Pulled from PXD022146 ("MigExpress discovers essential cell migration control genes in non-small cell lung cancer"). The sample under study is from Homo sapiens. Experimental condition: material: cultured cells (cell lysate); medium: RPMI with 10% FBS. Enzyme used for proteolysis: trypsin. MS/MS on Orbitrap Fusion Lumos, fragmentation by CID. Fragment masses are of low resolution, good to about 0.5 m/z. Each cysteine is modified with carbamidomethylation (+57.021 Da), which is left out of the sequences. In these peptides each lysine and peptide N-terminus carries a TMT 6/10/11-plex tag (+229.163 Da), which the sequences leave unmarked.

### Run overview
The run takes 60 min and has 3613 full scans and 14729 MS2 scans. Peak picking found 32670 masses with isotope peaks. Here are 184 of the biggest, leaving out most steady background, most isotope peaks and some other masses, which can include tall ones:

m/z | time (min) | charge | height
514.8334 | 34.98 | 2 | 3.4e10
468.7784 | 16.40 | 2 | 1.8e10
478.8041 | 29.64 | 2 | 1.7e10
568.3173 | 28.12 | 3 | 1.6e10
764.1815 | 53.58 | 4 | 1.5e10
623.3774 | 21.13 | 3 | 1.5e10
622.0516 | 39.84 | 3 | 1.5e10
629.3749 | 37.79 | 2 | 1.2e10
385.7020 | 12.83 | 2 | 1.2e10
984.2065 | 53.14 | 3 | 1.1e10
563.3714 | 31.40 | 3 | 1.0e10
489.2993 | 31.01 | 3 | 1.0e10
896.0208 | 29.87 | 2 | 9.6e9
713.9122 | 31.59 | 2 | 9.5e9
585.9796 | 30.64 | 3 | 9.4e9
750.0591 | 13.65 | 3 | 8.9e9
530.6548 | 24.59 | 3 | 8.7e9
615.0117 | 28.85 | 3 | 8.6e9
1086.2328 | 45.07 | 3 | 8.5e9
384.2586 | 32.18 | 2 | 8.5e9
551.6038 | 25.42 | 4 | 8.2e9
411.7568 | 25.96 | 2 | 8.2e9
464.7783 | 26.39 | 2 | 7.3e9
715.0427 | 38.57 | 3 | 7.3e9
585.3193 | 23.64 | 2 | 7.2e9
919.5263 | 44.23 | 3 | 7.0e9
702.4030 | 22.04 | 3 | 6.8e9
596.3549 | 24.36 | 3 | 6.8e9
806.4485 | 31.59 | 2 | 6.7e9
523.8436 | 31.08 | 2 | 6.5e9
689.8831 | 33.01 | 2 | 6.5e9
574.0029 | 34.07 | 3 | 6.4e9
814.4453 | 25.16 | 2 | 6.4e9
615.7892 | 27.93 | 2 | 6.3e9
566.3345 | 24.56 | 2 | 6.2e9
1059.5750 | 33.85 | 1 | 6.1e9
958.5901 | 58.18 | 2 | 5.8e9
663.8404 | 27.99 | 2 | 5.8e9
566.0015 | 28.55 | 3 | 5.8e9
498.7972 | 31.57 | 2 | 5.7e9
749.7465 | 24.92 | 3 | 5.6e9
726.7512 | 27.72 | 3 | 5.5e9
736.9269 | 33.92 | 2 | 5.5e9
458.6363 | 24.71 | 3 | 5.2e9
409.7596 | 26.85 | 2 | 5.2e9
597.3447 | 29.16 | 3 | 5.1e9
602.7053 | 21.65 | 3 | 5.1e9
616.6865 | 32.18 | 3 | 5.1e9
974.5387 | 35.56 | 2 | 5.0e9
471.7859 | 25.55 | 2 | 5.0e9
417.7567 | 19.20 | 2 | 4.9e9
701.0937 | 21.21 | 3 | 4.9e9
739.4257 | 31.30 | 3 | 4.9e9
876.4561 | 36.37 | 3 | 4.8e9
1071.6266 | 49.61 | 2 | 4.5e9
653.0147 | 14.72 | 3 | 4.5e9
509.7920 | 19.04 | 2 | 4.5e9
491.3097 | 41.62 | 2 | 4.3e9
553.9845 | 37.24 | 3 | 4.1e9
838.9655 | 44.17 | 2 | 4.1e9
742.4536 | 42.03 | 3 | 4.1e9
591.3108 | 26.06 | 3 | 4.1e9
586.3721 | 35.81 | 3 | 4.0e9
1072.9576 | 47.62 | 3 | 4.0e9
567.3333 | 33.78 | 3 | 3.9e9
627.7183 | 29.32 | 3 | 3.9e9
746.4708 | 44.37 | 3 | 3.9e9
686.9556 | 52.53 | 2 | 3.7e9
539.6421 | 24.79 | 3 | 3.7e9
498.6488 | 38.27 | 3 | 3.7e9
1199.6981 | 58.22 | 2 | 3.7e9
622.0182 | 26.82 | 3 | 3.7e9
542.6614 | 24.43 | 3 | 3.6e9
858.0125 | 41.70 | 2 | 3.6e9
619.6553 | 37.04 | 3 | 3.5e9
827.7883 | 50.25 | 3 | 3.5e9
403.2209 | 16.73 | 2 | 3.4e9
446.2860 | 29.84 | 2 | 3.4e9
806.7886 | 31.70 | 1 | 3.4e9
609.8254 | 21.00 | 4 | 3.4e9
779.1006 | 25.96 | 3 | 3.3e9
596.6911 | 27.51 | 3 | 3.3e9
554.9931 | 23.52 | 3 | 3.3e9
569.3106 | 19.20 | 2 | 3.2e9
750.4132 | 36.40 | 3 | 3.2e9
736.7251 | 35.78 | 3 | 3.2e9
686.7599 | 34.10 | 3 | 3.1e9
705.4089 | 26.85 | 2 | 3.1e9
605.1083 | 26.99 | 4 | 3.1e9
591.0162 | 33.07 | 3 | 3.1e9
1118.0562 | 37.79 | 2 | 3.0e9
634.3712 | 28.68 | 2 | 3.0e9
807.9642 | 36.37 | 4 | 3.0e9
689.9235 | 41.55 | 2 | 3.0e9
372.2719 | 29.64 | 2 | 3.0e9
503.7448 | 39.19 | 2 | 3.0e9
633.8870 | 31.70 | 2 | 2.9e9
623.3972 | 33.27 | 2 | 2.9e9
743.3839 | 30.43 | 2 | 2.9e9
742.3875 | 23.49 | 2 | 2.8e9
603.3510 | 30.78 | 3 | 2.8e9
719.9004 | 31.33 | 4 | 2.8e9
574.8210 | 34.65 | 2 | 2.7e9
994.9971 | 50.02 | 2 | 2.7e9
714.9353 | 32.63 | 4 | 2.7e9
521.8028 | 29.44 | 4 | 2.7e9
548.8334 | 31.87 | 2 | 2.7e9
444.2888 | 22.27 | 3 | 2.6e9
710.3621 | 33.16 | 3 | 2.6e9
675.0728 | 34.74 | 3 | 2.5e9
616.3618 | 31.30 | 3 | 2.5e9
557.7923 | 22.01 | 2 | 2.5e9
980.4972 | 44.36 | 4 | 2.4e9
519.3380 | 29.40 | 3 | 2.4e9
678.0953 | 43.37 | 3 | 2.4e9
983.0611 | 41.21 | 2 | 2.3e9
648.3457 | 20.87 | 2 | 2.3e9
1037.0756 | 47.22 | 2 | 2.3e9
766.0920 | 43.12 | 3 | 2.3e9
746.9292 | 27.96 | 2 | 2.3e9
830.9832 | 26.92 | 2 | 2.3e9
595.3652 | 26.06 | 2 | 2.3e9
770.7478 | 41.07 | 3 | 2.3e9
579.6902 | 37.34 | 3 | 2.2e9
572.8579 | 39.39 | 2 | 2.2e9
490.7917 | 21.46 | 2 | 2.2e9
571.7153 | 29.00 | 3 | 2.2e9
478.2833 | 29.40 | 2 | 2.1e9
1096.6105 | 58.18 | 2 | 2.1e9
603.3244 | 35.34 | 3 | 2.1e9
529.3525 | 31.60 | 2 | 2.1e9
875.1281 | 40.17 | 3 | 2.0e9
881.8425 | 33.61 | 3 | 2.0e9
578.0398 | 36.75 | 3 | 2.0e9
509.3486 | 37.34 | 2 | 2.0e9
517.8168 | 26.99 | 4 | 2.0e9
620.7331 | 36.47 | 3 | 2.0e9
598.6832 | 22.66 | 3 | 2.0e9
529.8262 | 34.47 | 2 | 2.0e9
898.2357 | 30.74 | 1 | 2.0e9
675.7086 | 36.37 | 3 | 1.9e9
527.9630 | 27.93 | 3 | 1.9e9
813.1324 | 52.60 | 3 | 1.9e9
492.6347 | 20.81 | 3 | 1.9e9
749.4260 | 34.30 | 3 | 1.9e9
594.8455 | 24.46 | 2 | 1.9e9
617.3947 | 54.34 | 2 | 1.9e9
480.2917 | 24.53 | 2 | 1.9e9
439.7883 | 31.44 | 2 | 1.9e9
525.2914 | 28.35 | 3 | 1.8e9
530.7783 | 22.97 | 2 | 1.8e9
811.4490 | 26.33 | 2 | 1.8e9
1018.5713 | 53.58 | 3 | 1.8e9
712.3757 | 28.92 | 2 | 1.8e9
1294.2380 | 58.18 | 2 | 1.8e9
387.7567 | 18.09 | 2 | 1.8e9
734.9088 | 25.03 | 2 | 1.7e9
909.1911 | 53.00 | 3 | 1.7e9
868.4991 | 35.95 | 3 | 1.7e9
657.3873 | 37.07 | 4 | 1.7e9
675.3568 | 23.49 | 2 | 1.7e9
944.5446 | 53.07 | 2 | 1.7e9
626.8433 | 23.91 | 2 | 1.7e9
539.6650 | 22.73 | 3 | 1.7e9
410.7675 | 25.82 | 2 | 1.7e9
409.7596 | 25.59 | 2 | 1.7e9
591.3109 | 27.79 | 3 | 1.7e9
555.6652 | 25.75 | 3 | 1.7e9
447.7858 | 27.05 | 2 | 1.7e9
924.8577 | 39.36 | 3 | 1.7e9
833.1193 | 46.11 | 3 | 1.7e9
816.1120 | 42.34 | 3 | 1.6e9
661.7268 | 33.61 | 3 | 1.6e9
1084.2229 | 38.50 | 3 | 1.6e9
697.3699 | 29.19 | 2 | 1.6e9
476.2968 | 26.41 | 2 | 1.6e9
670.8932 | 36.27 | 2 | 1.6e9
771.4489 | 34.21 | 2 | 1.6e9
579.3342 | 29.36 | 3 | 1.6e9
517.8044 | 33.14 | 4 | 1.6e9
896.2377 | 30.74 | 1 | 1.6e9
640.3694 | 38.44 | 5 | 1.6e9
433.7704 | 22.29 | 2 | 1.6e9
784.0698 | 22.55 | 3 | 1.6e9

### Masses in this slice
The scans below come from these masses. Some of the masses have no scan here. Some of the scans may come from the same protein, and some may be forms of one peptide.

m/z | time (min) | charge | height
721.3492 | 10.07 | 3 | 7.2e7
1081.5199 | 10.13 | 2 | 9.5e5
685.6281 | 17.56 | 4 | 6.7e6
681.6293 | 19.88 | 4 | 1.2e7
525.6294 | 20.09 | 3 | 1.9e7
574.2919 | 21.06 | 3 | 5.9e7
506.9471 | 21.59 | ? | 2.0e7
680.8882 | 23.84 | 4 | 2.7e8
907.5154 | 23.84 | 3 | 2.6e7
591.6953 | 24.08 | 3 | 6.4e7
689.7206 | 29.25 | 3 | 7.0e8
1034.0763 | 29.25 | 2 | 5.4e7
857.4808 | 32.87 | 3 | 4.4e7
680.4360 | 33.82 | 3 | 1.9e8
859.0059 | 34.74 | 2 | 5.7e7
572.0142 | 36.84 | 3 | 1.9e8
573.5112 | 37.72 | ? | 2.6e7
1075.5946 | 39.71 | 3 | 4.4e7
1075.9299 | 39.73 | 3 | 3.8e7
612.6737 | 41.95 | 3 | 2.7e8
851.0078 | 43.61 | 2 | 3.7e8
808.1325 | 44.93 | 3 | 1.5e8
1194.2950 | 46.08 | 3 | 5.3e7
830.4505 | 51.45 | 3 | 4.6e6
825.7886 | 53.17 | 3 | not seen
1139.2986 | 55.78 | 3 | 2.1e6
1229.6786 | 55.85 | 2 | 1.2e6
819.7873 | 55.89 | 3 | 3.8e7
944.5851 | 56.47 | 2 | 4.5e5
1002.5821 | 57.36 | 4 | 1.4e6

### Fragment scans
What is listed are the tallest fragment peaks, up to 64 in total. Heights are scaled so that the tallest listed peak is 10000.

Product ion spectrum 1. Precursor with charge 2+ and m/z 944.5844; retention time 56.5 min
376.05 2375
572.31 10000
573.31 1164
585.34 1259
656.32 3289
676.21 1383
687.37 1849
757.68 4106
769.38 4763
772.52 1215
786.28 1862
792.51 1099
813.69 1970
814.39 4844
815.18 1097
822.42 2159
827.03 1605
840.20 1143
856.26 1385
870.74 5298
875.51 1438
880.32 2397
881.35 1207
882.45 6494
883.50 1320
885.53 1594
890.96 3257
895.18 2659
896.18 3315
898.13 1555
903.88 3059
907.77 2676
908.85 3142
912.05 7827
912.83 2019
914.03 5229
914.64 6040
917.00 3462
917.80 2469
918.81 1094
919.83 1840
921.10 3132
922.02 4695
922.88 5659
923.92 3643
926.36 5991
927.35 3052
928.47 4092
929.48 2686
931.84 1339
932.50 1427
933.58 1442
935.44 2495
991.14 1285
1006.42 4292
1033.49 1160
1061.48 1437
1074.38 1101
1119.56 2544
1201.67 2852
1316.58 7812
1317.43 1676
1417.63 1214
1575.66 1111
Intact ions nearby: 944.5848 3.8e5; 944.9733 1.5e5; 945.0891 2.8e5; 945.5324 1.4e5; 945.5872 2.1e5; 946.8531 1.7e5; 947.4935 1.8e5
Identified fragments: 376.05 [y_1 +K] | 572.31 [y_3 +PV] | 687.37 [y_4 +D] | 786.28 [y_5 +V] | 1006.42 [y_7 +GY] | 1119.56 [y_8 +I] | 585.34 [b_3 +EIL] | 656.32 [b_4 +A] | 769.38 [b_5 +L] | 882.45 [b_6 +I] | 1201.67 [b_9 +GYV] | 1316.58 [b_10 +D] | 932.50 [y_6-NH3] | 935.44 [precursor-H2O++] | 573.31 [y_3 isotope] | 883.50 [b_6 isotope] | 1317.43 [b_10 isotope]
Proposed peptides:
1) EILALIGYVDPVK, probability 0.99
Protein: Calcium-independent phospholipase A2-gamma (PNPLA8, Q9NP80)

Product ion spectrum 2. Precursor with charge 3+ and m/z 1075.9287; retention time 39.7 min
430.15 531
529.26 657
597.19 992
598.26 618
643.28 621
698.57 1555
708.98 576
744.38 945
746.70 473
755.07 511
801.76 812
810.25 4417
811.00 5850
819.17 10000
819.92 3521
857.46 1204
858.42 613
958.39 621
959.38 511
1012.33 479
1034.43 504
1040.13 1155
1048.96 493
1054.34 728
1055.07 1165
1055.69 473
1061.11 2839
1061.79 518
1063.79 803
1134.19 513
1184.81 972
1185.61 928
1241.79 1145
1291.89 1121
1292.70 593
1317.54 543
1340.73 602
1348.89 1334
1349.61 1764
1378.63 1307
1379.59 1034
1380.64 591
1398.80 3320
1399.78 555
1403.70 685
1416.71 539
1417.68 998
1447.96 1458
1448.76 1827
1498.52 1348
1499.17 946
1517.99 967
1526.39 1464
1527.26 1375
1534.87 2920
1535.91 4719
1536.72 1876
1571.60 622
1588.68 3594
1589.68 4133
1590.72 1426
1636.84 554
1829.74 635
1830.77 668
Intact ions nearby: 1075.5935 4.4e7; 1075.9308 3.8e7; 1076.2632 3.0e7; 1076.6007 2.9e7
Identified fragments: 698.57 [y_12++] | 755.07 [y_13++ +L] | 1636.84 [y_14 +Q] | 819.17 [y_14++] | 1134.19 [y_21++] | 1184.81 [y_22++ +T] | 1291.89 [y_24++ +TI] | 1348.89 [y_25++ +N] | 430.15 [b_2 +TV] | 529.26 [b_3 +V] | 643.28 [b_4 +N] | 744.38 [b_5 +T] | 857.46 [b_6 +I] | 958.39 [b_7 +T] | 1317.54 [b_11] | 1416.71 [b_12 +V] | 1588.68 [b_14 +GD] | 597.19 [y_4-NH3] | 1378.63 [y_12-NH3] | 810.25 [y_14-H2O++] | 1447.96 [y_27++ or b_26++] | 858.42 [b_6 isotope] | 1379.59 [y_12-NH3 isotope] | 1589.68 [b_14 isotope]
Proposed peptides:
1) TVVNTITGSTNVGDQLPTGQLSVVPWRR picked at isotope +1, probability 0.85
Protein: AP-3 complex subunit mu-2 (AP3M2, P53677)

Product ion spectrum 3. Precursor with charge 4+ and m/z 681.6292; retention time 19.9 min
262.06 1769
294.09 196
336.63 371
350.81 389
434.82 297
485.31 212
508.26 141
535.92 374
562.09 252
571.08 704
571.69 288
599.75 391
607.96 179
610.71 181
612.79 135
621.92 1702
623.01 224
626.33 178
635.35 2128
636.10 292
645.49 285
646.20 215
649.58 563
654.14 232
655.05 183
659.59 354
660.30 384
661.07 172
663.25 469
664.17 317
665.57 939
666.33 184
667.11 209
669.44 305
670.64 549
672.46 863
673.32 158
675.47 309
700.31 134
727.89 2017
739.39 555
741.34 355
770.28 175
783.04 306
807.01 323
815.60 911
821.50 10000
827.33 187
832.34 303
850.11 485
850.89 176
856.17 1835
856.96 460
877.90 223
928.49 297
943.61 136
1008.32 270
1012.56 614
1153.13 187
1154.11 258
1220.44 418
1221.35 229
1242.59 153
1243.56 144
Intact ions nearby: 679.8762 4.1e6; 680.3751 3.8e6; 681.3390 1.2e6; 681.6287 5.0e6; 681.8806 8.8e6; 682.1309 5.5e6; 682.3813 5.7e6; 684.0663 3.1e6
Identified fragments: 262.06 [y_2 +SR] | 635.35 [y_9++] | 741.34 [y_11++ +PD] | 877.90 [y_14++ +TAT] | 928.49 [y_15++ +T] | 1012.56 [y_17++ +PA] | 350.81 [b_2++ +KL] | 434.82 [b_4++ +PA] | 485.31 [b_5++ +T] | 535.92 [b_6++ +T] | 621.92 [b_8++ +AT] | 670.64 [b_9++ +P] | 727.89 [b_10++ +D] | 821.50 [b_17+++] | 672.46 [a_2]
Proposed peptides:
1) KLPATTATPDSSKTEMDSR, probability 0.99
Protein: SH3 domain-containing kinase-binding protein 1 (SH3KBP1, Q96B97)

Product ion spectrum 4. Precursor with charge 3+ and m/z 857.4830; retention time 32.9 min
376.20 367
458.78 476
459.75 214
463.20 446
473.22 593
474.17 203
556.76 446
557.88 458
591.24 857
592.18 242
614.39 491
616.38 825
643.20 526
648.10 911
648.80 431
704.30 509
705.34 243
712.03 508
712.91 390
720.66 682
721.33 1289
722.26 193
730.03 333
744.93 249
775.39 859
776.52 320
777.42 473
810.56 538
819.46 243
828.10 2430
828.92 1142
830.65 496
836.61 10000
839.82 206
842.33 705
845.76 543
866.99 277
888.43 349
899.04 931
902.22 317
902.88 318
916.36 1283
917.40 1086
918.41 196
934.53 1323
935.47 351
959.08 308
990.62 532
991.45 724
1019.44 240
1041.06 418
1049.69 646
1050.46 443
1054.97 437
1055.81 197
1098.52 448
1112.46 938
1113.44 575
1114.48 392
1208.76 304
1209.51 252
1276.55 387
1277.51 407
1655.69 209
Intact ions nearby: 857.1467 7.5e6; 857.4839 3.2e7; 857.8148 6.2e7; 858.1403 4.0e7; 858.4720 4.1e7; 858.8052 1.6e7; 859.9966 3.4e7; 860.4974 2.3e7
Identified fragments: 376.20 [y_1 +K] | 473.22 [y_2 +P] | 916.36 [y_7] | 458.78 [y_7++] | 1112.46 [y_9 +PV] | 556.76 [y_9++] | 557.88 [b_8++] | 614.39 [b_9++ +L] | 730.03 [b_12++ +GSS] | 828.10 [b_14++ +PV] | 1049.69 [b_19++] | 591.24 [y_10-H2O++] | 1209.51 [b_9-H2O] | 721.33 [b_12-H2O++ or b_12-NH3++] | 474.17 [y_2 isotope] | 1113.44 [y_9 isotope]
Proposed peptides:
1) THLAYALDLGSSPVPSSTAPK, probability 0.90
Protein: Rabenosyn-5 (RBSN, Q9H1K0)

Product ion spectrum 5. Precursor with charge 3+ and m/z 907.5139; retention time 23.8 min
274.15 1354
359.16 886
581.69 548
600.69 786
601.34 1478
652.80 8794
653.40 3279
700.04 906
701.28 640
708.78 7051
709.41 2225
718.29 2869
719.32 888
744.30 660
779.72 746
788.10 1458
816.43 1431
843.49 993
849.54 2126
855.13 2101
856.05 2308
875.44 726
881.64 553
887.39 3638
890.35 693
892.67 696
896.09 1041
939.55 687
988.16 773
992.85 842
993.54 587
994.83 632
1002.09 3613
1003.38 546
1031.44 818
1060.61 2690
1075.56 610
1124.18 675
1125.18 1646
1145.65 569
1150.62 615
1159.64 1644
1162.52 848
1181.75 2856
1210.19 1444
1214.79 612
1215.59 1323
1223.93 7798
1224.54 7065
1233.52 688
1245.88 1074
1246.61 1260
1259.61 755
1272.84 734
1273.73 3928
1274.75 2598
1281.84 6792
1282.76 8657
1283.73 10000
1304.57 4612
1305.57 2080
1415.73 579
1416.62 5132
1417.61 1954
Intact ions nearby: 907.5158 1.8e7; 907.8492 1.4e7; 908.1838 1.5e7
Identified fragments: 274.15 [y_2 +VR] | 718.29 [y_6] | 1075.56 [y_7 +K] | 1162.52 [y_8 +S] | 581.69 [y_8++] | 1233.52 [y_9 +A] | 1304.57 [y_10 +A] | 652.80 [y_10++] | 939.55 [y_13++ +KTD] | 1003.38 [y_14++ +Q] | 1060.61 [y_15++ +N] | 1125.18 [y_16++ +E] | 1181.75 [y_17++ +I] | 788.10 [y_17+++] | 359.16 [b_1 +E] | 601.34 [b_3 +IE] | 600.69 [b_6++ +NQK] | 1416.62 [b_8 +TD] | 708.78 [b_8++] | 779.72 [b_10++ +AA] | 1002.09 [b_12++ +SK] | 1124.18 [b_14++ +PF] | 1159.64 [b_15++ +A] | 1223.93 [b_16++ +E] | 816.43 [b_16+++] | 1273.73 [b_17++ +V] | 849.54 [b_17+++] | 1145.65 [y_8-NH3] | 1283.73 [b_7-H2O] | 1150.62 [b_15-H2O++] | 843.49 [b_5 or b_17-H2O+++] | 719.32 [y_6 isotope] | 1305.57 [y_10 isotope] | 1417.61 [b_8 isotope]
Proposed peptides:
1) EIENQKTDAASKPFAEVR, probability 0.99
Protein: Peptidyl-prolyl cis-trans isomerase G (PPIG, Q13427)

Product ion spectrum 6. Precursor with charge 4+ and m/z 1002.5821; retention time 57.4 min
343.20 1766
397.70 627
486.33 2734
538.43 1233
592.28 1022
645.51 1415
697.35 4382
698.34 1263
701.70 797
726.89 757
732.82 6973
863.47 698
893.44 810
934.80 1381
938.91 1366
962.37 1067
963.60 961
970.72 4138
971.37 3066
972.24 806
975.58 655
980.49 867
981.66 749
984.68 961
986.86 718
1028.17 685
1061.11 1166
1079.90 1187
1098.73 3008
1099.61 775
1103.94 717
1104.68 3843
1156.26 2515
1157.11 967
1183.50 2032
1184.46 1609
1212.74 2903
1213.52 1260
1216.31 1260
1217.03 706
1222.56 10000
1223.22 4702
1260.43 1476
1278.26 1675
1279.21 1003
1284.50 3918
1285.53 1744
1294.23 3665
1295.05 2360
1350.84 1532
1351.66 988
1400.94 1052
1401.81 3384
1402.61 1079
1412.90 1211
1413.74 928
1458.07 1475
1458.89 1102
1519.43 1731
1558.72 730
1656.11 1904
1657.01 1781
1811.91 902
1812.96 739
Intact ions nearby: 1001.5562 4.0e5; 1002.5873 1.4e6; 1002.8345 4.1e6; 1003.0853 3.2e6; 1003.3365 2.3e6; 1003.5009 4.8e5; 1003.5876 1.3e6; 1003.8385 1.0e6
Identified fragments: 971.37 [y_5] | 486.33 [y_5++] | 1183.50 [y_7 +PD] | 592.28 [y_7++] | 984.68 [y_12++] | 1098.73 [y_14++ +NN] | 732.82 [y_14+++] | 1156.26 [y_15++ +D] | 1212.74 [y_16++ +L] | 1294.23 [y_17++ +Y] | 863.47 [y_17+++] | 1350.84 [y_18++ +L] | 934.80 [y_19+++ +T] | 1458.07 [y_20++ +L] | 1104.68 [y_24+++] | 1222.56 [y_28+++] | 343.20 [b_1 +L] | 697.35 [b_5] | 397.70 [b_6++ +P] | 893.44 [b_7 +V] | 980.49 [b_8 +S] | 1811.91 [b_15] | 1412.90 [b_22++] | 962.37 [b_8-H2O] | 1656.11 [y_24++ or b_26-H2O++] | 698.34 [b_5 isotope] | 972.24 [y_5 isotope] | 1184.46 [y_7 isotope] | 1812.96 [b_15 isotope]
Proposed peptides:
1) LPSGLPVSLLTLYLDNNKISNIPDEYFKR, probability 0.99
Protein: Lumican (LUM, P51884)

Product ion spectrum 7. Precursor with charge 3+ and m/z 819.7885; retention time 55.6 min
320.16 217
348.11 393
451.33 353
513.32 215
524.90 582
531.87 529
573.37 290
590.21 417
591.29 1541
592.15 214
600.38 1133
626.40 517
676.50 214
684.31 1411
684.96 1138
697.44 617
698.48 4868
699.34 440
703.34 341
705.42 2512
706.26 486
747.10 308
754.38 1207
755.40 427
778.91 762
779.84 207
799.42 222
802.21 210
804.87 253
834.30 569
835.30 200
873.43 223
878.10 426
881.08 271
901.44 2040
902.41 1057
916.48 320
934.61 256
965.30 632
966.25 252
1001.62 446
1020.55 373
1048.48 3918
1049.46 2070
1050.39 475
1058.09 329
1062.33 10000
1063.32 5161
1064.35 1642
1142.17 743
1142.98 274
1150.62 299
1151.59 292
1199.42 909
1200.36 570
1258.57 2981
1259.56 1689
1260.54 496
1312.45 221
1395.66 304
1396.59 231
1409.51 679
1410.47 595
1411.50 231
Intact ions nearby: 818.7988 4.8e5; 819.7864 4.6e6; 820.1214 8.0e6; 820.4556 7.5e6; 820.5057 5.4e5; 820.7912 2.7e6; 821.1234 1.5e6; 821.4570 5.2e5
Identified fragments: 590.21 [y_5] | 703.34 [y_6 +I] | 834.30 [y_7 +M] | 965.30 [y_8 +M] | 1062.33 [y_9 +P] | 1199.42 [y_10 +H] | 600.38 [y_10++] | 1312.45 [y_11 +L] | 1409.51 [y_12 +P] | 705.42 [y_12++] | 778.91 [y_13++ +F] | 916.48 [y_16++ +AGF] | 1058.09 [y_19++ +LGL] | 513.32 [b_3 +LLG] | 626.40 [b_4 +L] | 697.44 [b_5 +A] | 754.38 [b_6 +G] | 901.44 [b_7 +F] | 1048.48 [b_8 +F] | 1258.57 [b_10 +PL] | 1395.66 [b_11 +H] | 698.48 [b_11++] | 934.61 [b_15++] | 1142.17 [b_19++] | 591.29 [y_10-H2O++] | 873.43 [a_7] | 1020.55 [a_8] | 755.40 [b_6 isotope] | 835.30 [y_7 isotope] | 902.41 [b_7 isotope] | 966.25 [y_8 isotope] | 1049.46 [b_8 isotope] | 1063.32 [y_9 isotope] | 1200.36 [y_10 isotope] | 1259.56 [b_10 isotope] | 1396.59 [b_11 isotope] | 1410.47 [y_12 isotope]
Proposed peptides:
1) LLGLAGFFPLHPMMITNAER, probability 0.99
Protein: Small ribosomal subunit protein bS16m (MRPS16, Q9Y3D3)

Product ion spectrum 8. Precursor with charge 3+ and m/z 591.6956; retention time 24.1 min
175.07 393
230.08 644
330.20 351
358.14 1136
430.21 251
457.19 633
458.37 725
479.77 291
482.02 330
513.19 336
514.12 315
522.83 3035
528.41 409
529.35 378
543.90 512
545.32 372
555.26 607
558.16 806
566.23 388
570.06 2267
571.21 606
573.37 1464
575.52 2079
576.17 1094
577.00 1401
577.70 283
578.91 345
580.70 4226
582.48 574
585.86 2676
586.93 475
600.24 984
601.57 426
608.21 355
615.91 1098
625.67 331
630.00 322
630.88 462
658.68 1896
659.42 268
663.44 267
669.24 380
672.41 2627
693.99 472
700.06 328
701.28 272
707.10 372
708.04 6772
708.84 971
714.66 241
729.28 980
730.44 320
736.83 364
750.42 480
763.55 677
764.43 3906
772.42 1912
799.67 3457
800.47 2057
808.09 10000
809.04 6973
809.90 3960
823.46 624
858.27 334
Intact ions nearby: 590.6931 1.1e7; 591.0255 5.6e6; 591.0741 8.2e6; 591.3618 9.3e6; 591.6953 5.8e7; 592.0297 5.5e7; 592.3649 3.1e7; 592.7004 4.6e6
Identified fragments: 175.07 [y_1 +R] | 430.21 [y_4 +ALA] | 600.24 [y_6 +GL] | 729.28 [y_7 +E] | 858.27 [y_8 +E] | 608.21 [y_9++ +K] | 658.68 [y_10++ +T] | 358.14 [b_1 +Q] | 457.19 [b_2 +V] | 558.16 [b_3 +T] | 522.83 [b_5++ +KE] | 615.91 [b_7++ +EG] | 672.41 [b_8++ +L] | 708.04 [b_9++ +A] | 764.43 [b_10++ +L] | 799.67 [b_11++ +A] | 330.20 [a_1] | 585.86 [precursor-H2O+++] | 730.44 [y_7 isotope]
Proposed peptides:
1) QVTKEEGLALAR, probability 0.99
Protein: GTP-binding protein Rit1 (RIT1, Q92963)

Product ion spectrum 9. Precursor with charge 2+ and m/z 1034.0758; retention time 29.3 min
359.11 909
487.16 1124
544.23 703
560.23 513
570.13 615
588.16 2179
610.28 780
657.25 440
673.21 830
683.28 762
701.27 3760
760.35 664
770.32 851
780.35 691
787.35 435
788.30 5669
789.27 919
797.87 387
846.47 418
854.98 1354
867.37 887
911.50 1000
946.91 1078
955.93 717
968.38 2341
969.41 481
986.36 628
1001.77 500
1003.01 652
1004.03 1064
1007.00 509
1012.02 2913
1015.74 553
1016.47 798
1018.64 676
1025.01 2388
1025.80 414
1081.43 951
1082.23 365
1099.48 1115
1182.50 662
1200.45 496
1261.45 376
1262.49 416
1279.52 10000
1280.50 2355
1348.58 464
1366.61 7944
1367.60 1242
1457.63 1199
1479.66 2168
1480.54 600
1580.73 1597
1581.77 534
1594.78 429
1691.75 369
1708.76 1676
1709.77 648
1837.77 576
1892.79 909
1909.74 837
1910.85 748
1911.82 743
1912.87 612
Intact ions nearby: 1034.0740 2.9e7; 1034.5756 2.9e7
Identified fragments: 610.28 [y_5] | 780.35 [y_7 +GL] | 1081.43 [y_10 +ITS] | 1279.52 [y_12 +PT] | 1366.61 [y_13 +S] | 1479.66 [y_14 +L] | 1580.73 [y_15 +T] | 487.16 [b_2 +EQ] | 588.16 [b_3 +T] | 701.27 [b_4 +L] | 788.30 [b_5 +S] | 986.36 [b_7 +PT] | 1099.48 [b_8 +I] | 1200.45 [b_9 +T] | 1457.63 [b_12 +SGL] | 1594.78 [b_13 +H] | 797.87 [b_13++] | 911.50 [b_15++ +NI] | 1892.79 [b_16 +A] | 946.91 [b_16++] | 1262.49 [y_12-NH3] | 1348.58 [y_13-H2O] | 570.13 [b_3-H2O] | 683.28 [b_4-H2O] | 770.32 [b_5-H2O] | 560.23 [a_3] | 673.21 [a_4] | 760.35 [a_5] | 359.11 [y_3 or b_1] | 854.98 [y_16++ or b_14++] | 867.37 [y_8 or b_6-H2O] | 968.38 [y_9 or b_7-H2O] | 1708.76 [y_16 or b_14] | 1025.01 [precursor-H2O++] | 789.27 [b_5 isotope] | 1082.23 [y_10 isotope] | 1280.50 [y_12 isotope] | 1367.60 [y_13 isotope] | 1480.54 [y_14 isotope] | 1581.77 [y_15 isotope]
Proposed peptides:
1) EQTLSPTITSGLHNIAR, probability 0.99
Protein: Protein transport protein Sec31A (SEC31A, O94979)

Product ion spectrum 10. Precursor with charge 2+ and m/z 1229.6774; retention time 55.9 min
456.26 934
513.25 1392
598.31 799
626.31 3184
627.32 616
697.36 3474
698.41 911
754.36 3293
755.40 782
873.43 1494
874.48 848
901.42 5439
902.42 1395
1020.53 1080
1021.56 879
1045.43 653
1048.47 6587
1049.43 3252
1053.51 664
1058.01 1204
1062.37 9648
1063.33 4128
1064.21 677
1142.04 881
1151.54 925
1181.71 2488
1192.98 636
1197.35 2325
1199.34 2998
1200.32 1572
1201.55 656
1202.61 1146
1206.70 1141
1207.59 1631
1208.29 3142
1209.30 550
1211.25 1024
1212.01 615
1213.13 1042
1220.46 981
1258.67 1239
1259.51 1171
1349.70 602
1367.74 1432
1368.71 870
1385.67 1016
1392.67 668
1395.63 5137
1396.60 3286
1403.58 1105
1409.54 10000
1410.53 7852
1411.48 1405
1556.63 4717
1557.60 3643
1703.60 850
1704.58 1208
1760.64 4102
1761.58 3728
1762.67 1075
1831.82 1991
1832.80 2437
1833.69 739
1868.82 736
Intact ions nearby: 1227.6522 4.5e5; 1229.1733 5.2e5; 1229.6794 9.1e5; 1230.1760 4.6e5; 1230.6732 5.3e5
Identified fragments: 1062.37 [y_9] | 1199.34 [y_10 +H] | 1409.54 [y_12 +PL] | 1556.63 [y_13 +F] | 1703.60 [y_14 +F] | 1760.64 [y_15 +G] | 1831.82 [y_16 +A] | 1058.01 [y_19++ +LGL] | 456.26 [b_2 +LL] | 513.25 [b_3 +G] | 626.31 [b_4 +L] | 697.36 [b_5 +A] | 754.36 [b_6 +G] | 901.42 [b_7 +F] | 1048.47 [b_8 +F] | 1258.67 [b_10 +PL] | 1395.63 [b_11 +H] | 1142.04 [b_19++] | 1045.43 [y_9-NH3] | 1392.67 [y_12-NH3] | 598.31 [a_4] | 873.43 [a_7] | 1020.53 [a_8] | 1367.74 [a_11] | 627.32 [b_4 isotope] | 698.41 [b_5 isotope] | 755.40 [b_6 isotope] | 902.42 [b_7 isotope] | 1049.43 [b_8 isotope] | 1063.33 [y_9 isotope] | 1200.32 [y_10 isotope] | 1259.51 [b_10 isotope] | 1396.60 [b_11 isotope] | 1410.53 [y_12 isotope] | 1557.60 [y_13 isotope] | 1761.58 [y_15 isotope] | 1832.80 [y_16 isotope]
Proposed peptides:
1) LLGLAGFFPLHPMMITNAER picked at isotope +1, probability 0.99
Protein: Small ribosomal subunit protein bS16m (MRPS16, Q9Y3D3)

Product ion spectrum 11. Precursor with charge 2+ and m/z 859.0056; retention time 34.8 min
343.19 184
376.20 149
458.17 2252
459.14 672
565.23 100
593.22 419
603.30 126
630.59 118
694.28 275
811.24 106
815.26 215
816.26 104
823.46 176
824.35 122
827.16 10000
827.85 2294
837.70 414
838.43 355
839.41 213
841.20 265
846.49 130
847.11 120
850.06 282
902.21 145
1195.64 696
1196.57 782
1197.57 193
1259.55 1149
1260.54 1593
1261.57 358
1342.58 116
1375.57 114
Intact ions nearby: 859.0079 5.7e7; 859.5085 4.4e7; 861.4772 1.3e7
Identified fragments: 376.20 [y_1 +K] | 603.30 [y_3 +QV] | 1259.55 [y_9] | 343.19 [b_1 +L] | 458.17 [b_2 +D] | 838.43 [b_6] | 850.06 [precursor-H2O++] | 459.14 [b_2 isotope] | 839.41 [b_6 isotope]
Proposed peptides:
1) LDPGLIM[Oxidation]EQVK, probability 0.90
Protein: Mitochondrial import inner membrane translocase subunit Tim13 (TIMM13, Q9Y5L4)

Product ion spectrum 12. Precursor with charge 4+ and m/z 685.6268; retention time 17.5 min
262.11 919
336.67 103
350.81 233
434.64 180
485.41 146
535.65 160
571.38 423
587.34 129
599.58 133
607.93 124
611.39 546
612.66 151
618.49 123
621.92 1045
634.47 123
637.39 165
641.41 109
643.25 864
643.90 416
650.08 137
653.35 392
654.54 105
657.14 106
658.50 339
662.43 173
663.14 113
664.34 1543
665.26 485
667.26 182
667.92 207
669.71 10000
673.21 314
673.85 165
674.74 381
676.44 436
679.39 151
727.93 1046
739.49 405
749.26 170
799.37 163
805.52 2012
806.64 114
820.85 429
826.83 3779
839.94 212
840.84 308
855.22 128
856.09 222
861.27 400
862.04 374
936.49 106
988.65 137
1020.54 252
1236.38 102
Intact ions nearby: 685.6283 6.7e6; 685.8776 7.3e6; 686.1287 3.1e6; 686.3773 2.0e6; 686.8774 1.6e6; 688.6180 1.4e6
Against scan 3, the neutral mass is about 15.99 Da heavier. Shared peaks include scan 3's b_2++, b_8++, b_10++ and y_2. Moved by the same mass, divided by the ion's charge: that scan's y_9++ to 643.25, y_17++ to 1020.54.
Identified fragments: 262.11 [y_2 +SR] | 653.35 [y_5 +EM[Oxidation]D] | 643.25 [y_9++] | 1020.54 [y_17++] | 350.81 [b_2++ +KL] | 571.38 [b_7++] | 621.92 [b_8++ +T] | 727.93 [b_10++ +PD] | 856.09 [b_18+++] | 654.54 [y_5 isotope]
Proposed peptides:
1) KLPATTATPDSSKTEM[Oxidation]DSR, probability 0.99
Protein: SH3 domain-containing kinase-binding protein 1 (SH3KBP1, Q96B97)

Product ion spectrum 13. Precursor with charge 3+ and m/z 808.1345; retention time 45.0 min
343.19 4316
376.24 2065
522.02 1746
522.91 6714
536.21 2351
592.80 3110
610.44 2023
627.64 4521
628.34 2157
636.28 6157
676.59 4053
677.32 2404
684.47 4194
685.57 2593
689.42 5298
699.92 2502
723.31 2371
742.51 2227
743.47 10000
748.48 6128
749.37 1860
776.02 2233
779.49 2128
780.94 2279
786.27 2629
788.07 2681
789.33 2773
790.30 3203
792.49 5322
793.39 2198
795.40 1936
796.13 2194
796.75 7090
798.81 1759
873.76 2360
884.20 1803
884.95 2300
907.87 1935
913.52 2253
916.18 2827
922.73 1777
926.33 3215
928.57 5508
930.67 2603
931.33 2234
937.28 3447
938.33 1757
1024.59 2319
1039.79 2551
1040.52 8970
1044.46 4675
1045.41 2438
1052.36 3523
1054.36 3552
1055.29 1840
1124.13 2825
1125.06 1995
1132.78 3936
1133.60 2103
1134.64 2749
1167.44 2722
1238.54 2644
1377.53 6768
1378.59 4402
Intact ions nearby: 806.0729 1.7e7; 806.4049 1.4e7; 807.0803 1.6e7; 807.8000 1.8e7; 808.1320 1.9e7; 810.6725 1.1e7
Identified fragments: 376.24 [y_1 +K] | 790.30 [y_4 +NNW] | 937.28 [y_5 +F] | 1052.36 [y_6 +D] | 1238.54 [y_8 +SV] | 536.21 [b_5++] | 592.80 [b_6++ +L] | 636.28 [b_7++ +S] | 931.33 [b_12++] | 743.47 [a_3 or b_9++] | 873.76 [b_11++ or y_12-H2O++] | 938.33 [y_5 isotope]
Proposed peptides:
1) AKLNWLSVDFNNWK, probability 0.95
Protein: Prostaglandin E synthase 3 (PTGES3, Q15185)

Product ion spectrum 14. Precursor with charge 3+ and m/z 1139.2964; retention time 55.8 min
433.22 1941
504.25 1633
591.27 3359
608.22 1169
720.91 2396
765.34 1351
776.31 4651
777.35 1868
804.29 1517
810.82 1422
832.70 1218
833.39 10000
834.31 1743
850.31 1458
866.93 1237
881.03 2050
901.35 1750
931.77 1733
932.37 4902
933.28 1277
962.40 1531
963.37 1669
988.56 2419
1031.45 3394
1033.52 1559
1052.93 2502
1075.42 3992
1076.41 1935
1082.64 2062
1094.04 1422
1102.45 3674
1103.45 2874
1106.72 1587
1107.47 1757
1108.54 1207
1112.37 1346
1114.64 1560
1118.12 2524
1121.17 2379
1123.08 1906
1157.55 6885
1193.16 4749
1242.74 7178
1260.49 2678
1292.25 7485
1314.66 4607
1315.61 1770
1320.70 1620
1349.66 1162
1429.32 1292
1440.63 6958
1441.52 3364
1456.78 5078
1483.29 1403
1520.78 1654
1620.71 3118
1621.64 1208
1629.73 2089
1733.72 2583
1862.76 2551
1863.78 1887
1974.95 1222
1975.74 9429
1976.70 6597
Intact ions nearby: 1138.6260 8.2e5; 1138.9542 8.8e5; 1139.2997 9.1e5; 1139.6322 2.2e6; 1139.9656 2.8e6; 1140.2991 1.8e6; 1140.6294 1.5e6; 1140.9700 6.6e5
Identified fragments: 433.22 [y_2 +GK] | 504.25 [y_3 +A] | 591.27 [y_4 +S] | 776.31 [y_6 +GQ] | 833.39 [y_7 +G] | 932.37 [y_8 +V] | 1031.45 [y_9 +V] | 1102.45 [y_10 +A] | 608.22 [y_11++ +I] | 1440.63 [y_13 +PQ] | 720.91 [y_13++] | 804.29 [b_5] | 962.40 [b_7 +SA] | 1075.42 [b_8 +L] | 1260.49 [b_10 +GQ] | 1620.71 [b_13 +SCL] | 810.82 [b_13++] | 1733.72 [b_14 +L] | 1862.76 [b_15 +E] | 931.77 [b_15++] | 1975.74 [b_16 +L] | 988.56 [b_16++] | 1157.55 [b_19++ +PQI] | 1193.16 [b_20++ +A] | 1242.74 [b_21++ +V] | 1292.25 [b_22++ +V] | 1320.70 [b_23++ +G] | 1349.66 [b_24++ +G] | 1456.78 [b_26++ +QS] | 1520.78 [b_28++ +AG] | 1483.29 [b_27-H2O++] | 834.31 [y_7 isotope] | 933.28 [y_8 isotope] | 1076.41 [b_8 isotope] | 1103.45 [y_10 isotope] | 1441.52 [y_13 isotope] | 1621.64 [b_13 isotope] | 1863.78 [b_15 isotope] | 1976.70 [b_16 isotope]
Proposed peptides:
1) LQDAFSALGQSCLLELPQIAVVGGQSAGK, probability 0.99
Protein: Dynamin-3 (DNM3, Q9UQ16)

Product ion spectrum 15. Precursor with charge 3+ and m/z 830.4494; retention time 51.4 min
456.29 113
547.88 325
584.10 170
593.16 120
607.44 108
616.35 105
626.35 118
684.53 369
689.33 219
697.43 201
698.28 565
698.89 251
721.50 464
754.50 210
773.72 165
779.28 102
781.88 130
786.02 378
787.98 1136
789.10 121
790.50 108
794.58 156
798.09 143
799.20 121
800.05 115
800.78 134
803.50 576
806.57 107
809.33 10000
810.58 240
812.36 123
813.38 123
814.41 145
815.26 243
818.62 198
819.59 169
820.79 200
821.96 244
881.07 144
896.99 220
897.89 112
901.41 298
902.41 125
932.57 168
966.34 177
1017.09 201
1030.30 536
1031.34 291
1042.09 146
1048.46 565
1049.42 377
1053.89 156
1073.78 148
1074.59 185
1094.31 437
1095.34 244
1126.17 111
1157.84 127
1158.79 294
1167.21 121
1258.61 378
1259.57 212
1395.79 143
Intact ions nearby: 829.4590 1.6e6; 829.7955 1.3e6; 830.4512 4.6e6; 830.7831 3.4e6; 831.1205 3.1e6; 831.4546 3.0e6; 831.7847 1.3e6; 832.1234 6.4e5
Against scan 7, this peptide measures about 31.98 Da heavier. Recurring here: that scan's b_5, b_6, b_7, b_8, b_10 and b_11++. Shifted by that mass, divided by the ion's charge: scan 7's y_9 to 1094.31, y_12++ to 721.50.
Identified fragments: 1094.31 [y_9] | 721.50 [y_12++ +PLH] | 896.99 [y_15++ +GFF] | 697.43 [b_5] | 754.50 [b_6 +G] | 901.41 [b_7 +F] | 1048.46 [b_8 +F] | 1258.61 [b_10 +PL] | 698.28 [b_11++ +H] | 820.79 [b_13++ +PM[Oxidation]] | 689.33 [b_11-H2O++] | 902.41 [b_7 isotope] | 1049.42 [b_8 isotope] | 1095.34 [y_9 isotope] | 1259.57 [b_10 isotope]
Proposed peptides:
1) LLGLAGFFPLHPM[Oxidation]M[Oxidation]ITNAER, probability 0.99
Protein: Small ribosomal subunit protein bS16m (MRPS16, Q9Y3D3)

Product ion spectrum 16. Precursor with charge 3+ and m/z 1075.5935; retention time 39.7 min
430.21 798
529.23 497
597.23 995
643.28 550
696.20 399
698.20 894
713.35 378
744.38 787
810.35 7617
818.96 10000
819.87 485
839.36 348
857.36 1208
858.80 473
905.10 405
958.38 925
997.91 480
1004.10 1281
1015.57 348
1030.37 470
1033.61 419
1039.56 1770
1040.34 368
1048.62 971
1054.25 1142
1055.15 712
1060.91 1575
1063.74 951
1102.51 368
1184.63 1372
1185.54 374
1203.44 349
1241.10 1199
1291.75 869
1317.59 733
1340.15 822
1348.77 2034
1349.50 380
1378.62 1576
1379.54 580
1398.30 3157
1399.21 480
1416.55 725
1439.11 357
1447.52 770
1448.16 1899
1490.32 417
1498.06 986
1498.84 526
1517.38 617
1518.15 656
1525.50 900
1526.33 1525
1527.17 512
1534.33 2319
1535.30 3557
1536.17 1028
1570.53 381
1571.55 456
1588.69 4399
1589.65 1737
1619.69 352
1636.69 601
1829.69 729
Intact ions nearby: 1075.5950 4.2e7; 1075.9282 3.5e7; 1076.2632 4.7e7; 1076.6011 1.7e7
Identified fragments: 713.35 [y_5] | 698.20 [y_12++] | 1636.69 [y_14 +QL] | 818.96 [y_14++] | 905.10 [y_16++ +GD] | 1184.63 [y_22++] | 1241.10 [y_23++ +I] | 1291.75 [y_24++ +T] | 1348.77 [y_25++ +N] | 1398.30 [y_26++ +V] | 430.21 [b_2 +TV] | 529.23 [b_3 +V] | 643.28 [b_4 +N] | 744.38 [b_5 +T] | 857.36 [b_6 +I] | 958.38 [b_7 +T] | 1015.57 [b_8 +G] | 1102.51 [b_9 +S] | 1203.44 [b_10 +T] | 1317.59 [b_11 +N] | 1416.55 [b_12 +V] | 1588.69 [b_14 +GD] | 858.80 [b_15++ +Q] | 1829.69 [b_16 +L] | 1525.50 [b_27++] | 597.23 [y_4-NH3] | 696.20 [y_5-NH3] | 1378.62 [y_12-NH3] | 839.36 [b_6-H2O] | 810.35 [y_14-NH3++ or y_14-H2O++] | 1340.15 [y_25-NH3++ or y_25-H2O++] | 1448.16 [y_27++ or b_26++] | 1379.54 [y_12-NH3 isotope] | 1589.65 [b_14 isotope]
Proposed peptides:
1) TVVNTITGSTNVGDQLPTGQLSVVPWRR, probability 0.99
Protein: AP-3 complex subunit mu-2 (AP3M2, P53677)

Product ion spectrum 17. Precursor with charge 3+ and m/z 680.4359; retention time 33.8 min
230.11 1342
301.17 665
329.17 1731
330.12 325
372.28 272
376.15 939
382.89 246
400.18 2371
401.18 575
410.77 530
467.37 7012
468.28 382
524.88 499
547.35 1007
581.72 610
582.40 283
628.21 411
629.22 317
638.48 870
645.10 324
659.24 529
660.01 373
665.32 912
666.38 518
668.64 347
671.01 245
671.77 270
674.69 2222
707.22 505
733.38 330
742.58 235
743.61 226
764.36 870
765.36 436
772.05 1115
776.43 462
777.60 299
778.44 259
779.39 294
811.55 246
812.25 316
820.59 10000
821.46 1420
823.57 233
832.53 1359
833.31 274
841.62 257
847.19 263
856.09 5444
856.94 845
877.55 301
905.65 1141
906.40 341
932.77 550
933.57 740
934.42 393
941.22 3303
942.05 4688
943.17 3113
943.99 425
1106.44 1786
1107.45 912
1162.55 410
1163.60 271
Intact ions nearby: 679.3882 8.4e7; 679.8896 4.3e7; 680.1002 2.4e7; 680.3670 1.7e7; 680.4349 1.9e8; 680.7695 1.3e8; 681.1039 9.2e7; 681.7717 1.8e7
Identified fragments: 376.15 [y_1 +K] | 733.38 [y_2 +K] | 410.77 [y_3++ +S] | 933.57 [y_4 +I] | 467.37 [y_4++] | 524.88 [y_5++ +D] | 1162.55 [y_6 +N] | 581.72 [y_6++] | 638.48 [y_7++ +L] | 772.05 [y_10++ +PAV] | 547.35 [y_11+++ +P] | 856.09 [y_12++ +A] | 329.17 [b_1 +V] | 400.18 [b_2 +A] | 665.32 [b_5 +PPA] | 764.36 [b_6 +V] | 877.55 [b_7 +L] | 1106.44 [b_9 +ND] | 832.53 [b_12++ +ISK] | 301.17 [a_1] | 372.28 [a_2] | 820.59 [y_11++ or y_3] | 674.69 [precursor-H2O+++] | 401.18 [b_2 isotope] | 666.38 [b_5 isotope] | 765.36 [b_6 isotope] | 934.42 [y_4 isotope] | 1107.45 [b_9 isotope] | 1163.60 [y_6 isotope]
Proposed peptides:
1) VAPPAVLNDISKK, probability 0.99
Protein: Protein PRRC2C (PRRC2C, Q9Y520)

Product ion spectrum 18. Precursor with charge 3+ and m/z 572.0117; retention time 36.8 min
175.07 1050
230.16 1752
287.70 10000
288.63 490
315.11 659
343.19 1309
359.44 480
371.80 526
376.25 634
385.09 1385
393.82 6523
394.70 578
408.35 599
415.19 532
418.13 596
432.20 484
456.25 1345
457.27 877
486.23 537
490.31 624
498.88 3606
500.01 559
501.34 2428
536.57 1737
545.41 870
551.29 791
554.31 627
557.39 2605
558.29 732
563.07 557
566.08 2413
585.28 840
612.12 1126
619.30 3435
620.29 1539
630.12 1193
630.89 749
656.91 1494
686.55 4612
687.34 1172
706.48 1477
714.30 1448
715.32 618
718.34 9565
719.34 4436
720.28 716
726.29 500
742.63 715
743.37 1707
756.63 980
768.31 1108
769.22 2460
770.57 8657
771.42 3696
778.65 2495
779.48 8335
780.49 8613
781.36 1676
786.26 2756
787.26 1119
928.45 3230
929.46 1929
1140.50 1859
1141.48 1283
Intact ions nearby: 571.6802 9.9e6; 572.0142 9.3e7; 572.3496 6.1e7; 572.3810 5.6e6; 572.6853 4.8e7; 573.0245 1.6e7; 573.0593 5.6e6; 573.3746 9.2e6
Identified fragments: 175.07 [y_1 +R] | 432.20 [y_3 +TR] | 287.70 [y_5++ +AA] | 786.26 [y_7 +PD] | 393.82 [y_7++] | 498.88 [y_9++ +PL] | 630.12 [y_11++ +YV] | 686.55 [y_12++ +I] | 343.19 [b_1 +I] | 456.25 [b_2 +I] | 619.30 [b_3 +Y] | 718.34 [b_4 +V] | 928.45 [b_6 +PL] | 1140.50 [b_8 +PD] | 770.57 [b_12++] | 415.19 [y_3-NH3] | 486.23 [y_4-NH3] | 768.31 [y_7-H2O] | 769.22 [y_7-NH3] | 315.11 [a_1] | 385.09 [y_7-NH3++ or y_7-H2O++] | 566.08 [precursor-H2O+++] | 620.29 [b_3 isotope] | 719.34 [b_4 isotope] | 787.26 [y_7 isotope] | 929.46 [b_6 isotope] | 1141.48 [b_8 isotope]
Proposed peptides:
1) IIYVPLPDAATRR, probability 0.99
Protein: ATPase family gene 2 protein homolog A (AFG2A, Q8NB90)

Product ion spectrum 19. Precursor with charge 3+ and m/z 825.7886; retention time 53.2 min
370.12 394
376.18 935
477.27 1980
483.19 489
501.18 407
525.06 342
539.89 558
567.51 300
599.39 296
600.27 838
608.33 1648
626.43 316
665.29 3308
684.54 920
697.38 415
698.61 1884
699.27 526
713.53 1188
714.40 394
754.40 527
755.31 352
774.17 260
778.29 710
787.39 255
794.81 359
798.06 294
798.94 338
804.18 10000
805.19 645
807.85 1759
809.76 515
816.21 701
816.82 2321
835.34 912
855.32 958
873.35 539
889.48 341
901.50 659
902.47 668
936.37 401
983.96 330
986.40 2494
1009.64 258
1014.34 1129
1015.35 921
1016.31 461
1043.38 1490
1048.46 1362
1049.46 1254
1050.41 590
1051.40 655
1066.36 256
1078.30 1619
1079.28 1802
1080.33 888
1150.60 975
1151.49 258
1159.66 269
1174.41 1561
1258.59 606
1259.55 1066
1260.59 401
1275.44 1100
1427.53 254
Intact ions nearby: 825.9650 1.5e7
Identified fragments: 1078.30 [y_9] | 539.89 [y_9++] | 608.33 [y_10++ +H] | 665.29 [y_11++ +L] | 713.53 [y_12++ +P] | 1009.64 [y_18++] | 1066.36 [y_19++ +L] | 626.43 [b_4] | 697.38 [b_5 +A] | 754.40 [b_6 +G] | 901.50 [b_7 +F] | 1048.46 [b_8 +F] | 1258.59 [b_10 +PL] | 698.61 [b_11++ +H] | 1150.60 [b_19++]
Proposed peptides:
1) LLGLAGFFPLHPMM[Oxidation]ITNAER picked at isotope +2, probability 0.35
2) LLGLAGFFPLHPM[Oxidation]MITNAER picked at isotope +2, probability 0.35
3) LLGLAGFFPLHPM[Oxidation]MITN[Deamidated]AER picked at isotope +1, probability 0.25
Protein: Small ribosomal subunit protein bS16m (MRPS16, Q9Y3D3)

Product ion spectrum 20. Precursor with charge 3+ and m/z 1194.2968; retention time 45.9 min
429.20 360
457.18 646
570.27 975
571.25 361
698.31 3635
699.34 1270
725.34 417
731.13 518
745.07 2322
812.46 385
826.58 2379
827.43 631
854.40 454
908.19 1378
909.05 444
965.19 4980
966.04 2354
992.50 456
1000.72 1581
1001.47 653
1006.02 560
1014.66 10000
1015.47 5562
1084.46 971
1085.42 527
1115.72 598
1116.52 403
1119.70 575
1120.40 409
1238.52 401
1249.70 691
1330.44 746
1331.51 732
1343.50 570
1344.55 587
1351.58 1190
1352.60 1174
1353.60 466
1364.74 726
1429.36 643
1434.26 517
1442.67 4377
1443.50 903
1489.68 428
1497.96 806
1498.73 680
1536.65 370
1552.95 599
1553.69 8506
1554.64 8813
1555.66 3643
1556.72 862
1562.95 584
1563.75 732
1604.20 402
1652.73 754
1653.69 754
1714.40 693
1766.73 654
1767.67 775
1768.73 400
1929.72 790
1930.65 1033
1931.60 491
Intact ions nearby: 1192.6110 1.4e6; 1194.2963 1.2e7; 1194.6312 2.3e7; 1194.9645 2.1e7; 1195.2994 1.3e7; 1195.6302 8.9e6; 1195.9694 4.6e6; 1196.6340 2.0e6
Identified fragments: 725.34 [y_4] | 854.40 [y_5 +E] | 1084.46 [y_7 +TE] | 1343.50 [y_9 +CV] | 1553.69 [y_11 +PL] | 1652.73 [y_12 +V] | 1766.73 [y_13 +N] | 1929.72 [y_14 +Y] | 1115.72 [y_16++ +HY] | 1442.67 [y_22++] | 1562.95 [y_24++ +IQ] | 457.18 [b_2 +NI] | 570.27 [b_3 +I] | 698.31 [b_4 +Q] | 1238.52 [b_9] | 1351.58 [b_10 +L] | 745.07 [b_11++ +H] | 826.58 [b_12++ +Y] | 908.19 [b_13++ +Y] | 1014.66 [b_15++ +NV] | 1119.70 [b_17++ +PL] | 1552.95 [b_24++] | 1536.65 [y_11-NH3] | 429.20 [a_2] | 965.19 [b_14++ or y_14++] | 571.25 [b_3 isotope] | 699.34 [b_4 isotope] | 1085.42 [y_7 isotope] | 1352.60 [b_10 isotope] | 1653.69 [y_12 isotope] | 1767.67 [y_13 isotope] | 1930.65 [y_14 isotope]
Proposed peptides:
1) NIIQPPSCVLHYYNVPLCVTEETFTK, probability 0.99
Protein: Heterogeneous nuclear ribonucleoprotein L-like (HNRNPLL, Q8WVV9)

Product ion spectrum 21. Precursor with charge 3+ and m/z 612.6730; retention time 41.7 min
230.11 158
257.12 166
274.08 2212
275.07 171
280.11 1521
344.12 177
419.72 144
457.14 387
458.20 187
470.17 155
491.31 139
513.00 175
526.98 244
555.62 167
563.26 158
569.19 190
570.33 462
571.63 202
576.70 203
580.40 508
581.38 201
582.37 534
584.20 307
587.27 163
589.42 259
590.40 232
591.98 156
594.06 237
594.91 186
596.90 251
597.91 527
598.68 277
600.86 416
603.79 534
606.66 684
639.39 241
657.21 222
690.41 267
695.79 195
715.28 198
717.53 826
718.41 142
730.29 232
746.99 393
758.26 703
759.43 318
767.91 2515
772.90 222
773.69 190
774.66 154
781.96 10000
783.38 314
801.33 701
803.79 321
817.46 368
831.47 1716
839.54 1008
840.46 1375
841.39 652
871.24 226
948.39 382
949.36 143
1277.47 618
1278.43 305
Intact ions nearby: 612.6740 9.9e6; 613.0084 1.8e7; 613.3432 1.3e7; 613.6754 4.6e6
Identified fragments: 274.08 [y_2 +VR] | 280.11 [y_4++ +RE] | 690.41 [y_11++] | 746.99 [y_12++ +L] | 344.12 [b_1 +N] | 457.14 [b_2 +L] | 570.33 [b_3 +I] | 730.29 [b_4 +C] | 801.33 [b_5 +A] | 948.39 [b_6 +F] | 1277.47 [b_9 +LTD] | 639.39 [b_9++] | 717.53 [b_10++ +R] | 781.96 [b_11++ +E] | 831.47 [b_12++ +V] | 657.21 [y_5-NH3] | 758.26 [y_6-NH3] | 783.38 [b_5-H2O] | 772.90 [b_11-H2O++] | 759.43 [y_6-NH3 isotope] | 949.36 [b_6 isotope] | 1278.43 [b_9 isotope]
Proposed peptides:
1) NLICAFLTDREVR, probability 0.99
Protein: Rho-associated protein kinase 2 (ROCK2, O75116) (or a close relative)

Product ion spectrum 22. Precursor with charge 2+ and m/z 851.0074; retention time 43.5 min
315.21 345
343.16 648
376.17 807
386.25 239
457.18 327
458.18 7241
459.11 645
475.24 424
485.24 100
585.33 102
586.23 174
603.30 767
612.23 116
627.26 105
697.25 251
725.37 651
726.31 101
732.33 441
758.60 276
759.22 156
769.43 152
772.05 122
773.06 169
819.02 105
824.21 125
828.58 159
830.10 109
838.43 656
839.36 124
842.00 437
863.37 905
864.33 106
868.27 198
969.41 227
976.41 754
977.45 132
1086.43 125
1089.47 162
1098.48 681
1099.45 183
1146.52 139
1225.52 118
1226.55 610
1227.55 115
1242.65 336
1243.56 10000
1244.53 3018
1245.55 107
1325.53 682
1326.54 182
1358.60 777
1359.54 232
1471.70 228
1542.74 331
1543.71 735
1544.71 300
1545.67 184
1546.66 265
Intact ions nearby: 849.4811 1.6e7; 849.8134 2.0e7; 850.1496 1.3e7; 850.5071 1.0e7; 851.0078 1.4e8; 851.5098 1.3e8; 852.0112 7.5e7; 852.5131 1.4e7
Relative to scan 11, the neutral mass is about 16.00 Da lighter. The peaks in common include that scan's b_1, b_2, b_6, y_1 and y_3. Shifted by that mass: that scan's y_9 to 1243.56.
Identified fragments: 376.17 [y_1 +K] | 475.24 [y_2 +V] | 603.30 [y_3 +Q] | 732.33 [y_4 +E] | 863.37 [y_5 +M] | 976.41 [y_6 +I] | 1243.56 [y_9 +PGL] | 1358.60 [y_10 +D] | 343.16 [b_1 +L] | 458.18 [b_2 +D] | 725.37 [b_5 +PGL] | 838.43 [b_6 +I] | 969.41 [b_7 +M] | 1098.48 [b_8 +E] | 1325.53 [b_10 +QV] | 457.18 [y_2-H2O] | 315.21 [a_1] | 697.25 [a_5] | 842.00 [precursor-H2O++] | 459.11 [b_2 isotope] | 726.31 [b_5 isotope] | 839.36 [b_6 isotope] | 864.33 [y_5 isotope] | 977.45 [y_6 isotope] | 1099.45 [b_8 isotope] | 1244.53 [y_9 isotope] | 1326.54 [b_10 isotope] | 1359.54 [y_10 isotope]
Proposed peptides:
1) LDPGLIMEQVK, probability 0.99
Protein: Mitochondrial import inner membrane translocase subunit Tim13 (TIMM13, Q9Y5L4)

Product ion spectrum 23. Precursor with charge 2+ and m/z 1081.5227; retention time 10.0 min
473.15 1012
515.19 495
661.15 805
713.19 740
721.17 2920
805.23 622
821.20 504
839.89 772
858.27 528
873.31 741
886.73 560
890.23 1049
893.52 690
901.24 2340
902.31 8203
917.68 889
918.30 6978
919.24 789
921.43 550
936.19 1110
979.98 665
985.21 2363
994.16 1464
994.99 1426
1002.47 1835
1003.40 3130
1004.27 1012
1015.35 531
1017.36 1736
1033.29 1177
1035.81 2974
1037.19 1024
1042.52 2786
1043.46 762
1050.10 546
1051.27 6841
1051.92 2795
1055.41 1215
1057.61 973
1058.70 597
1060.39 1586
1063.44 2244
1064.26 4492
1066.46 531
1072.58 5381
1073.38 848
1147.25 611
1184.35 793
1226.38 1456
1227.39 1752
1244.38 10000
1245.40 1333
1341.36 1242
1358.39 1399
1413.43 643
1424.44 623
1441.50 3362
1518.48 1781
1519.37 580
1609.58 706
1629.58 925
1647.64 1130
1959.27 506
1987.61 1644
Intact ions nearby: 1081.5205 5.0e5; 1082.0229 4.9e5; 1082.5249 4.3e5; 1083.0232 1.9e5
Identified fragments: 721.17 [y_6] | 936.19 [y_8 +SQ] | 1147.25 [y_10 +PN] | 1244.38 [y_11 +P] | 1358.39 [y_12 +N] | 1518.48 [y_13 +C] | 1647.64 [y_14 +E] | 902.31 [y_15++ +R] | 515.19 [b_2 +ER] | 918.30 [b_5 +ECN] | 1015.35 [b_6 +P] | 1226.38 [b_8 +PN] | 1441.50 [b_10 +SQ] | 1609.58 [b_12 +PA] | 805.23 [b_12++] | 1987.61 [b_15 +SYQ] | 1033.29 [y_9-NH3] | 1227.39 [y_11-NH3] | 1341.36 [y_12-NH3] | 1629.58 [y_14-H2O] | 901.24 [b_5-NH3] | 1424.44 [b_10-NH3] | 890.23 [a_5] | 1413.43 [a_10] | 1072.58 [precursor-H2O++] | 1245.40 [y_11 isotope] | 1519.37 [y_13 isotope]
Proposed peptides:
1) ERECNPPNSQPASYQR, probability 0.99
Protein: Peptidyl-prolyl cis-trans isomerase G (PPIG, Q13427)

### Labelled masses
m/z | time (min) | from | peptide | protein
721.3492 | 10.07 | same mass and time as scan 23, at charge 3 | ERECNPPNSQPASYQR | PPIG
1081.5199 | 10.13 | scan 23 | ERECNPPNSQPASYQR | PPIG
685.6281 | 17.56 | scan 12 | KLPATTATPDSSKTEM[Oxidation]DSR | SH3KBP1
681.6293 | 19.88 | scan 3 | KLPATTATPDSSKTEMDSR | SH3KBP1
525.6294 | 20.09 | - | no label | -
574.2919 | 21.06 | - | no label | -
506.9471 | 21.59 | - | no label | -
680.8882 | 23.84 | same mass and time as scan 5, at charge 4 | EIENQKTDAASKPFAEVR | PPIG
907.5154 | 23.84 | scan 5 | EIENQKTDAASKPFAEVR | PPIG
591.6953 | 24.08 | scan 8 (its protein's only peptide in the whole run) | QVTKEEGLALAR | RIT1 (rests on one peptide)
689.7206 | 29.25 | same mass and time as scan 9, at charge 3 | EQTLSPTITSGLHNIAR | SEC31A
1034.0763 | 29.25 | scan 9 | EQTLSPTITSGLHNIAR | SEC31A
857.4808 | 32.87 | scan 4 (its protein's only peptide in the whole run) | THLAYALDLGSSPVPSSTAPK | RBSN (rests on one peptide)
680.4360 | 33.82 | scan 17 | VAPPAVLNDISKK | PRRC2C
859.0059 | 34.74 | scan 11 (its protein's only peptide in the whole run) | LDPGLIM[Oxidation]EQVK | TIMM13 (rests on one peptide)
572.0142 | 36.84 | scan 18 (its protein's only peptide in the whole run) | IIYVPLPDAATRR | AFG2A (rests on one peptide)
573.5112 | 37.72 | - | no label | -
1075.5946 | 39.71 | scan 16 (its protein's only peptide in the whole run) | TVVNTITGSTNVGDQLPTGQLSVVPWRR | AP3M2 (rests on one peptide)
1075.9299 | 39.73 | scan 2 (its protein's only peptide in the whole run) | TVVNTITGSTNVGDQLPTGQLSVVPWRR picked at isotope +1 | AP3M2 (rests on one peptide)
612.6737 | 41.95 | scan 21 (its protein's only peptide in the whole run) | NLICAFLTDREVR | ROCK2 (or a close relative) (rests on one peptide)
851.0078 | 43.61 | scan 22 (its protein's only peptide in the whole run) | LDPGLIMEQVK | TIMM13 (rests on one peptide)
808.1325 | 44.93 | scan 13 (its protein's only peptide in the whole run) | AKLNWLSVDFNNWK | PTGES3 (rests on one peptide)
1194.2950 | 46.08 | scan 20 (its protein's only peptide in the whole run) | NIIQPPSCVLHYYNVPLCVTEETFTK | HNRNPLL (rests on one peptide)
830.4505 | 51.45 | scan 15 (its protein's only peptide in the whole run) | LLGLAGFFPLHPM[Oxidation]M[Oxidation]ITNAER | MRPS16 (rests on one peptide)
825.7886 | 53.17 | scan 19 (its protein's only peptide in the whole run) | LLGLAGFFPLHPMM[Oxidation]ITNAER picked at isotope +2 (modification uncertain) | MRPS16 (rests on one peptide)
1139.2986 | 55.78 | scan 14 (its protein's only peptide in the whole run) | LQDAFSALGQSCLLELPQIAVVGGQSAGK | DNM3 (rests on one peptide)
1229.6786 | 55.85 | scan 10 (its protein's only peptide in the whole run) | LLGLAGFFPLHPMMITNAER picked at isotope +1 | MRPS16 (rests on one peptide)
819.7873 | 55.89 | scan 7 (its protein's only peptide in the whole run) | LLGLAGFFPLHPMMITNAER | MRPS16 (rests on one peptide)
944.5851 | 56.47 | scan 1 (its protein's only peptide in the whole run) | EILALIGYVDPVK | PNPLA8 (rests on one peptide)
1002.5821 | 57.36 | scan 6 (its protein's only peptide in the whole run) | LPSGLPVSLLTLYLDNNKISNIPDEYFKR | LUM (rests on one peptide)

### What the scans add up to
- Scans 5 and 23: 2 peptides of Peptidyl-prolyl cis-trans isomerase G (PPIG, Q13427). These scans cover residues 153-170 and 307-322 of its 754 residues.